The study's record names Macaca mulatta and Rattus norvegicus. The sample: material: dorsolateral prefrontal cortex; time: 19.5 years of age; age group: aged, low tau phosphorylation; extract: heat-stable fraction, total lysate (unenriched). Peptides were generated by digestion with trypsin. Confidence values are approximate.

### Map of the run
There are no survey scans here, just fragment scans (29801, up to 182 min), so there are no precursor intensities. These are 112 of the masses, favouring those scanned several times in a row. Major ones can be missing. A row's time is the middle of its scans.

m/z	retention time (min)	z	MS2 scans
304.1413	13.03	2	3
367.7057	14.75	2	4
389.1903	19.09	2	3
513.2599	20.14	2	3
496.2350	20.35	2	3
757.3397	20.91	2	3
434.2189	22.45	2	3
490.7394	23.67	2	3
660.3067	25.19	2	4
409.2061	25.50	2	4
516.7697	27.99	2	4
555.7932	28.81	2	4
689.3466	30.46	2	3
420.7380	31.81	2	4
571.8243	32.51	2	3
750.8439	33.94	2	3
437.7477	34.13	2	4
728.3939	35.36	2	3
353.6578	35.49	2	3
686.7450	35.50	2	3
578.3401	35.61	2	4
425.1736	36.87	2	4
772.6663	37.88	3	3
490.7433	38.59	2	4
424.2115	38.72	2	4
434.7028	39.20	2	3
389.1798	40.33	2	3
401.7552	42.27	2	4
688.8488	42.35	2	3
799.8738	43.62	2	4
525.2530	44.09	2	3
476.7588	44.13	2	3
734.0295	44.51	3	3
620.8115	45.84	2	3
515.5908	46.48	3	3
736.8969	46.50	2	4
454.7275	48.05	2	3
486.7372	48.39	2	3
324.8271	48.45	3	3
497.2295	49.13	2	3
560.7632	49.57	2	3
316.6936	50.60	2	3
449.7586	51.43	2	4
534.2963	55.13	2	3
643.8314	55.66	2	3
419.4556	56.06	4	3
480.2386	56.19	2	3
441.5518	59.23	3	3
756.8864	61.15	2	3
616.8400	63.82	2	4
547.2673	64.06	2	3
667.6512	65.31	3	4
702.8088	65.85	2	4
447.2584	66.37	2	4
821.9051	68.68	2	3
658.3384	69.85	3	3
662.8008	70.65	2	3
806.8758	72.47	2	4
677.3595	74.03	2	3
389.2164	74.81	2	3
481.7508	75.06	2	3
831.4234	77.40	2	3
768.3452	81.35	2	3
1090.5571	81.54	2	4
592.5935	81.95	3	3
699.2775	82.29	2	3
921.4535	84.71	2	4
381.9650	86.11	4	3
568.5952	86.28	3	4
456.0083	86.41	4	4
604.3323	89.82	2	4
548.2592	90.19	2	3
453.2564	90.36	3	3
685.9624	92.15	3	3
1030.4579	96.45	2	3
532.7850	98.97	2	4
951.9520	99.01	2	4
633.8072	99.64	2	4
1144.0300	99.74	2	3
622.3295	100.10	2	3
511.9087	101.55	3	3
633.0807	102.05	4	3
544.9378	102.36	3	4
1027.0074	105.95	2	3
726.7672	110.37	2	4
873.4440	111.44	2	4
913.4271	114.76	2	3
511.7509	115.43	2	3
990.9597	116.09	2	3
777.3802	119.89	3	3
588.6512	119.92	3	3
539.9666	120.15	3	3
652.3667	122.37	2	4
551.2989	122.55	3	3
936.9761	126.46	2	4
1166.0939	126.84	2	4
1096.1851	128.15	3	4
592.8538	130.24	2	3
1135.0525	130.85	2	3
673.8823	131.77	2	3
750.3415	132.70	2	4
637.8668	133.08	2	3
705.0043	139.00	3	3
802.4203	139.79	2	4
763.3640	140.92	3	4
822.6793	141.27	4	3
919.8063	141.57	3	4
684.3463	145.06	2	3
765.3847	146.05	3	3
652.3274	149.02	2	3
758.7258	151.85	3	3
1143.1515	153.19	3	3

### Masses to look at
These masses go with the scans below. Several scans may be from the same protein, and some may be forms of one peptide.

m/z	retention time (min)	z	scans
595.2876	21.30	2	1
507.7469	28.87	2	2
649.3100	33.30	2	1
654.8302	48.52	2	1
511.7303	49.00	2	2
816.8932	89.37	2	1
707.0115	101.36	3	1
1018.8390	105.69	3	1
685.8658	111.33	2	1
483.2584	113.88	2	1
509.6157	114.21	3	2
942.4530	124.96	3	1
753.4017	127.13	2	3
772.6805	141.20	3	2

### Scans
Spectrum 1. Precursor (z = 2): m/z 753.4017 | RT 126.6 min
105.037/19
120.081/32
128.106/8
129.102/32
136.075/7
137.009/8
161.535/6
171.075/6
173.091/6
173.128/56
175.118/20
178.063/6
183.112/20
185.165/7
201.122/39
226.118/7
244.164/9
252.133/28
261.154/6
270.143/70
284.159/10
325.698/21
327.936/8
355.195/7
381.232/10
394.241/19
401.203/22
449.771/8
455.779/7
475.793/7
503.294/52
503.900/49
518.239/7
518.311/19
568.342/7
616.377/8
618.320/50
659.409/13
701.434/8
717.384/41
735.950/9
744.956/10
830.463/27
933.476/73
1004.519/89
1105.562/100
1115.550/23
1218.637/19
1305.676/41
Best match: VTSLTACLVDQSLR, probability 0.99
Protein: Thy-1 membrane glycoprotein (EGK_06992, A0A8J8Y396)
Peak assignments:
173.091  internal-TA
173.128  a2
175.118  y1
183.112  b2-H2O
201.122  b2
270.143  b3-H2O
503.294  y4
618.320  y5
717.384  y6
830.463  y7
933.476  y8
1004.519  y9
1105.562  y10
1218.637  y11
1305.676  y12

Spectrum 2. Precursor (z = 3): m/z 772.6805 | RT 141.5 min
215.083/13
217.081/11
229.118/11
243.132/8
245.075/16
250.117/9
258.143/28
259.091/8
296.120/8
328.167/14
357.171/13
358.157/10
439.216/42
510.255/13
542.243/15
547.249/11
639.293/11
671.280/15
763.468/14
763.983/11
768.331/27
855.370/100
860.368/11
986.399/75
Best match: MTLSNPSELDELMSEEAYEK, probability 0.90
Protein: Glycine cleavage system H protein (EGK_13039, G7NR53)
Peak assignments:
215.083  b2-H2O
217.081  internal-SE
229.118  internal-LD
243.132  internal-EL
245.075  internal-DE
258.143  y2-H2O
259.091  internal-EE
328.167  b3-H2O
358.157  internal-ELD
439.216  y3
510.255  y4
542.243  internal-PSELD
547.249  b5
639.293  y5
671.280  internal-PSELDE
768.331  y6
855.370  y7
860.368  b8
986.399  y8

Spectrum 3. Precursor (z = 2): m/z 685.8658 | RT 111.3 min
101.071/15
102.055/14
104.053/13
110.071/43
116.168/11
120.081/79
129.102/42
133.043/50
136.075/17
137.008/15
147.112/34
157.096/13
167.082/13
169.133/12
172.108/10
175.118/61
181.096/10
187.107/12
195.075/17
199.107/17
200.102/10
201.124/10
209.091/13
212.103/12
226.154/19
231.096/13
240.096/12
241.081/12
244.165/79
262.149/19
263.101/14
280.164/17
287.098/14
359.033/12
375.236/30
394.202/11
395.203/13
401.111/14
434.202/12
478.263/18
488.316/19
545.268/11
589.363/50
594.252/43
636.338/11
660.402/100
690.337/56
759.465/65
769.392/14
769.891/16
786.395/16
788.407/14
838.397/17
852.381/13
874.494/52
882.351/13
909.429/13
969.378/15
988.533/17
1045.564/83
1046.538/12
Best match: EPVGNDVATILSR, probability 0.99
Protein: Wiskott-Aldrich syndrome protein family member (WASF3, F7DDG6)
Peak assignments:
102.055  a1
175.118  y1
199.107  a2
209.091  b2-H2O
262.149  y2
287.098  internal-GND
375.236  y3
488.316  y4
589.363  y5
594.252  b6-H2O
660.402  y6
759.465  y7
874.494  y8
988.533  y9
1045.564  y10

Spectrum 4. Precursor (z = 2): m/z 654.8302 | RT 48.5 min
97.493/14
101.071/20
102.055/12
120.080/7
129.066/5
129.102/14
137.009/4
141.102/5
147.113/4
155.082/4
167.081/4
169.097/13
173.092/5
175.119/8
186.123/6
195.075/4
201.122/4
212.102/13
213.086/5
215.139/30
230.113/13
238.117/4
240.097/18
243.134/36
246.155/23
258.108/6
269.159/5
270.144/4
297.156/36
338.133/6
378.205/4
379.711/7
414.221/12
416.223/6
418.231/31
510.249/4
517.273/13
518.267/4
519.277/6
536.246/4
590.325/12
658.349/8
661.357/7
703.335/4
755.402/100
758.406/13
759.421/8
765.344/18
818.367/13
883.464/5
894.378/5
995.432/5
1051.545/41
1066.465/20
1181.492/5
Best match: QEPAQPPISDAR, probability 0.99
Protein: Wiskott-Aldrich syndrome protein family member (WASF3, F7DDG6)
Peak assignments:
101.071  a1
102.055  immonium E
175.119  y1
230.113  a2
240.097  b2-H2O
246.155  y2
258.108  b2
297.156  internal-PAQ
338.133  b3-NH3
378.205  y7 2+
517.273  y10-H2O 2+
536.246  b5-H2O
658.349  y6
755.402  y7
883.464  y8
1051.545  y10

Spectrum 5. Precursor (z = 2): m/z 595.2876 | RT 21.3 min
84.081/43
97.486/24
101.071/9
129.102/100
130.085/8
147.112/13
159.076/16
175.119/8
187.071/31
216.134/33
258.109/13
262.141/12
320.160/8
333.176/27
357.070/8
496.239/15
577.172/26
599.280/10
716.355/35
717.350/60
Best match: unknown

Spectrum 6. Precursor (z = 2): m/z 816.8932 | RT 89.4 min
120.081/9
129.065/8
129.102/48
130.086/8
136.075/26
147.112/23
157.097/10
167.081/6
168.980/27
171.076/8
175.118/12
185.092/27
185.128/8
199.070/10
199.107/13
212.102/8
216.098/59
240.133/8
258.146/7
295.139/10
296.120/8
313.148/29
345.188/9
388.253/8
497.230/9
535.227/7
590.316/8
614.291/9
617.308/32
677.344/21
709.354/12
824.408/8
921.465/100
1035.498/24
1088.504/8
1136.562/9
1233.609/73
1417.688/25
Best match: TNPSPTNPFSSDLQK, probability 0.99
Protein: Protein numb homolog (NUMB, A0A1D5Q621)
Peak assignments:
120.081  immonium F
129.102  y1-H2O
130.086  y1-NH3
147.112  y1
157.097  internal-PS-CO
167.081  internal-PS-H2O
185.092  internal-PS
199.070  b2-NH3
199.107  internal-PT
212.102  internal-NP
216.098  b2
258.146  y2-NH3
295.139  b3-H2O
296.120  b3-NH3
313.148  b3
388.253  y3
497.230  b5
590.316  y5
617.308  y11 2+
677.344  y6
709.354  y13 2+
824.408  y7
921.465  y8
1035.498  y9
1136.562  y10
1233.609  y11
1417.688  y13

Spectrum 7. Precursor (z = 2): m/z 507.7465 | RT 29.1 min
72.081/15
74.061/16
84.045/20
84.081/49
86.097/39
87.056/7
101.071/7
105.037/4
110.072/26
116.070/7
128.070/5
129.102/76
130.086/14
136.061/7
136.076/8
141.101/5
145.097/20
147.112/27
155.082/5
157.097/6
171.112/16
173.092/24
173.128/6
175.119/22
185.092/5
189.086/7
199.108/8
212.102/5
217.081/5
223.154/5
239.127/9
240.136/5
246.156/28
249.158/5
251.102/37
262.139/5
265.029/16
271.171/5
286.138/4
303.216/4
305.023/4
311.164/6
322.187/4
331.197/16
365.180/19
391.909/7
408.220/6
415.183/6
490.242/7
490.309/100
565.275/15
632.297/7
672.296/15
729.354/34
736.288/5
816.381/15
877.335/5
Best match: TPSPAAEDAR, probability 0.99
Protein: Symplekin (SYMPK, I0FJW9)
Peak assignments:
74.061  a1
84.045  immonium E-H2O
171.112  a2
175.119  y1
199.108  b2
246.156  y2
286.138  b3
365.180  y7 2+
632.297  y6
729.354  y7
816.381  y8

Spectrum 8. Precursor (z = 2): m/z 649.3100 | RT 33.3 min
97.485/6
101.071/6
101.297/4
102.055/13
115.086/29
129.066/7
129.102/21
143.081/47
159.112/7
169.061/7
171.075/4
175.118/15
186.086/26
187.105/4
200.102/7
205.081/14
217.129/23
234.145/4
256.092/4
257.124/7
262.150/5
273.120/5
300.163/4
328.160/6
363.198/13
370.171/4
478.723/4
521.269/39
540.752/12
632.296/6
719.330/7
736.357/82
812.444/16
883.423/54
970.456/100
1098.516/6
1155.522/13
Best match: AAGQSFSQGTTSR, probability 0.99
Protein: Catenin delta 2 (CTNND2, F7F975)
Peak assignments:
101.071  immonium Q
115.086  a2
129.066  internal-AG
143.081  b2
175.118  y1
186.086  internal-GQ
200.102  b3
257.124  internal-AGQ
262.150  y2
273.120  internal-GQS
328.160  b4
363.198  y3
521.269  y5
540.752  y10-H2O 2+
632.296  y6-NH3
719.330  y7-NH3
736.357  y7
883.423  y8
970.456  y9
1098.516  y10

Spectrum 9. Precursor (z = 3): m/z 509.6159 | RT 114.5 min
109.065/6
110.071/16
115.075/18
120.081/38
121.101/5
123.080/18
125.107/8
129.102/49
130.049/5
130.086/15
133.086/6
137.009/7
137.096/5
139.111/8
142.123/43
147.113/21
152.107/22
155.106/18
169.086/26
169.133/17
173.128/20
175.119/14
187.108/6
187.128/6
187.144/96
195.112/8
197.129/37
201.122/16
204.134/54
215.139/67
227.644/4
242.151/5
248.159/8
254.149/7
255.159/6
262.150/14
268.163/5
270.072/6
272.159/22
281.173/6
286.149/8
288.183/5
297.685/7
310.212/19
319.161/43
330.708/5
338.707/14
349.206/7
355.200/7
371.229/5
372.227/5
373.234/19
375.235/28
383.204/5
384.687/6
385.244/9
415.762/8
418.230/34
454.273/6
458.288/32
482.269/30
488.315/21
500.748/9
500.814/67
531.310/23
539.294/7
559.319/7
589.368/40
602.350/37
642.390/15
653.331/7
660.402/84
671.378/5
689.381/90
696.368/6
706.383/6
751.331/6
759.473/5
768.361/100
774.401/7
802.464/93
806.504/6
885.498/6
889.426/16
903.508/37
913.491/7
Against scan 3, the neutral mass is about 156.11 Da heavier. Shared peaks include scan 3's y1, y2, y3, y4, y5, y6 and y7.
Best match: REPVGNDVATILSR, probability 0.99
Protein: Wiskott-Aldrich syndrome protein family member (WASF3, F7DDG6)
Peak assignments:
175.119  y1
254.149  internal-PVG
262.150  y2
272.159  internal-VAT
286.149  b2
330.708  y6 2+
371.229  y7-H2O 2+
375.235  y3
383.204  b3
384.687  b7 2+
385.244  internal-VATI
454.273  a4
482.269  b4
488.315  y4
539.294  b5
589.368  y5
642.390  y6-H2O
653.331  b6
660.402  y6
751.331  b7-NH3
759.473  y7
768.361  b7
Apparently also in the isolation window: LTLSALVDGK, 2+, precursor 508.80. Ions: y1 147.113, y2 204.134, b2 215.139, y3 319.161, y4 418.230, y5 531.310, y6 602.350, y7 689.381, y8 802.464, y9 903.508

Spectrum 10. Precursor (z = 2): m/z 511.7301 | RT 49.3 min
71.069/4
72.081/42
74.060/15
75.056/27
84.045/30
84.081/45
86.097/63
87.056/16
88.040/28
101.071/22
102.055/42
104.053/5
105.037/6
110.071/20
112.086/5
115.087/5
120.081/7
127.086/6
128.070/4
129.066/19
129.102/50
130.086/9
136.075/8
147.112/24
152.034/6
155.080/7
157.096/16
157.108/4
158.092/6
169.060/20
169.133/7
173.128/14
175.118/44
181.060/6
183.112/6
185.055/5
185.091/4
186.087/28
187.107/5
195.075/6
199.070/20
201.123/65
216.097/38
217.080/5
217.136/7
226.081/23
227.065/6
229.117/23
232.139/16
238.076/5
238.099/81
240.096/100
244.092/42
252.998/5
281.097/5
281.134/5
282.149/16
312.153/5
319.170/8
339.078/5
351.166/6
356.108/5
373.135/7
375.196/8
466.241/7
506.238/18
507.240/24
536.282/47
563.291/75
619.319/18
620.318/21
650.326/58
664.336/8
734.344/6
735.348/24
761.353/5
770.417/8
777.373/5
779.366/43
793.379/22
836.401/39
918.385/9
Best match: NEESPFSGR, probability 0.99
Protein: Fibrinogen beta chain (FGB, F6UZ87)
Peak assignments:
84.045  immonium E-H2O
87.056  a1
102.055  immonium E
112.086  immonium R-NH3
120.081  immonium F
157.108  y1-H2O
158.092  y1-NH3
175.118  y1
216.097  a2
226.081  b2-H2O
227.065  b2-NH3
232.139  y2
244.092  b2
282.149  y5 2+
319.170  y3
356.108  b3-NH3
373.135  b3
466.241  y4
563.291  y5
650.326  y6
761.353  y7-H2O
779.366  y7

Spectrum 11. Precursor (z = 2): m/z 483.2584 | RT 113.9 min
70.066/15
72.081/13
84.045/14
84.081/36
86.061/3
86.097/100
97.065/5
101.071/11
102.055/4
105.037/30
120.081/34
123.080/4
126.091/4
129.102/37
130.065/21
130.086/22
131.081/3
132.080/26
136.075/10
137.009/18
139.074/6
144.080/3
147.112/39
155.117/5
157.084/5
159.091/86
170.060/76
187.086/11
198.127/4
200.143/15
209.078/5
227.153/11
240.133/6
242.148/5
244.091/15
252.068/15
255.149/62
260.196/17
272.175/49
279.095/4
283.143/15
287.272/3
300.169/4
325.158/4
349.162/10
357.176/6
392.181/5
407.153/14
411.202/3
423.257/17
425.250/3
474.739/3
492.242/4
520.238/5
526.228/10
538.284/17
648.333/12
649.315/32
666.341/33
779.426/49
Best match: WLQDYLK, probability 0.99
Protein: Mucin-like 1 (MUCL1, A0A0E4FJP8)
Peak assignments:
84.045  immonium Q-NH3
84.081  immonium K-NH3
86.097  immonium L/I
101.071  immonium Q
129.102  y1-H2O
130.086  y1-NH3
136.075  immonium Y
147.112  y1
159.091  immonium W
242.148  internal-LQ
244.091  internal-QD
260.196  y2
272.175  a2
279.095  internal-DY
300.169  b2
325.158  y5-NH3 2+
357.176  internal-LQD
392.181  internal-DYL
407.153  internal-QDY
411.202  b3-NH3
423.257  y3
474.739  prec-NH3 2+
520.238  internal-LQDY
526.228  b4-NH3
538.284  y4
648.333  y5-H2O
649.315  y5-NH3
666.341  y5
779.426  y6

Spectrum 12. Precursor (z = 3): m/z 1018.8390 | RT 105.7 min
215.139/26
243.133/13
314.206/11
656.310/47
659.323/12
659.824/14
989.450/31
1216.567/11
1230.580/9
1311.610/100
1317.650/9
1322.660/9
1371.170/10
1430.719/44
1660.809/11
Best match: LEAPPSPSLGSGLGTEHLPPQPTESSSPER, probability 0.60 / something else, probability 0.40
Protein: Capping protein, Arp2/3 and myosin-I linker protein 2 (CARMIL2, A0A1D5QSG7), if the peptide is right
Peak assignments:
215.139  a2
243.133  b2
656.310  y12 2+
989.450  y9
1311.610  y12
1371.170  y27 2+

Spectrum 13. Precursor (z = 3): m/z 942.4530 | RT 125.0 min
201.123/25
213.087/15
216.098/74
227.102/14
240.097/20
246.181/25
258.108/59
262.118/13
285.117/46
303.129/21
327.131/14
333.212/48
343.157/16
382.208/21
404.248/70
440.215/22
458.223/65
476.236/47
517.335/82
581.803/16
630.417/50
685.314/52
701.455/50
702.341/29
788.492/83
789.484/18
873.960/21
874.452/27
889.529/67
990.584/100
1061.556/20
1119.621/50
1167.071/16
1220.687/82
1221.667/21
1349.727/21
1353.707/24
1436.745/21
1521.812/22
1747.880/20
Best match: TSSLSPGLNTSN(deam)GDGSETETTSAILASVK, probability 0.75 / TSSLSPGLN(deam)TSNGDGSETETTSAILASVK, probability 0.15
Protein: Catenin delta 2 (CTNND2, F7F975)
Peak assignments under the best match:
201.123  internal-SL
216.098  internal-NT
246.181  y2
258.108  b3-H2O
285.117  internal-NTS-H2O
303.129  internal-NTS
333.212  y3
382.208  internal-PGLN
404.248  y4
458.223  b5-H2O
476.236  b5
517.335  y5
630.417  y6
701.455  y7
788.492  y8
889.529  y9
990.584  y10
1119.621  y11
1167.071  y24-NH3 2+
1220.687  y12
1349.727  y13
1436.745  y14

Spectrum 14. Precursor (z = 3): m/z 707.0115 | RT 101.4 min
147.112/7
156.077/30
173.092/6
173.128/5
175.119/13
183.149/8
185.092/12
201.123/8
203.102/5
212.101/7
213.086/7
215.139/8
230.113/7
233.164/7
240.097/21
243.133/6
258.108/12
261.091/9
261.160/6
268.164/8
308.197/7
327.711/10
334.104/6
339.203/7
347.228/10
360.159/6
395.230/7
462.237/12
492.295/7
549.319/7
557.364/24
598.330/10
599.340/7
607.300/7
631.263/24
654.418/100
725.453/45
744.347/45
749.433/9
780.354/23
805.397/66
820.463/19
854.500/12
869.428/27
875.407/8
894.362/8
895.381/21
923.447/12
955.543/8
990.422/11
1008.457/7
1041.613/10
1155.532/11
Best match: KAGSDGDIMDSSTEAPPISIK, probability 0.99
Protein: Capping protein, Arp2/3 and myosin-I linker protein 2 (CARMIL2, A0A1D5QSG7)
Peak assignments:
147.112  y1
230.113  b5 2+
308.197  internal-PPI
327.711  y6 2+
334.104  internal-MDS
347.228  y3
360.159  internal-DIM
395.230  internal-PPIS
557.364  y5
631.263  b7
654.418  y6
725.453  y7
744.347  b8
854.500  y8
955.543  y9
990.422  b10

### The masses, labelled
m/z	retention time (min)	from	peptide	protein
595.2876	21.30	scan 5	unknown	-
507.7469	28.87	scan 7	TPSPAAEDAR	SYMPK
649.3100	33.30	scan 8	AAGQSFSQGTTSR	CTNND2
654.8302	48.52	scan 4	QEPAQPPISDAR	WASF3
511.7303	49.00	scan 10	NEESPFSGR	FGB
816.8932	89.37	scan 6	TNPSPTNPFSSDLQK	NUMB
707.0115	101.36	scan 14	KAGSDGDIMDSSTEAPPISIK	CARMIL2
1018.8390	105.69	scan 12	LEAPPSPSLGSGLGTEHLPPQPTESSSPER (uncertain)	CARMIL2, if the peptide is right
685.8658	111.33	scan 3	EPVGNDVATILSR	WASF3
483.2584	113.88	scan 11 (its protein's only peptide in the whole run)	WLQDYLK	MUCL1 (rests on one peptide)
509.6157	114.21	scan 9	REPVGNDVATILSR	WASF3
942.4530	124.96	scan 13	TSSLSPGLNTSN(deam)GDGSETETTSAILASVK (uncertain)	CTNND2
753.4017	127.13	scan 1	VTSLTACLVDQSLR	Thy-1 membrane glycoprotein (A0A8J8Y396)
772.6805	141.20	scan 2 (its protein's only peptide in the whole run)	MTLSNPSELDELMSEEAYEK	Glycine cleavage system H protein (G7NR53) (rests on one peptide)

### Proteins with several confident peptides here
- Scans 3, 4 and 9: 3 peptides of Wiskott-Aldrich syndrome protein family member (WASF3, F7DDG6). These scans cover residues 430-441 and 467-480 of its 502 residues.
- Scans 8 and 13: 2 peptides of Catenin delta 2 (CTNND2, F7F975). These scans cover residues 28-56 and 197-209 of its 1251 residues.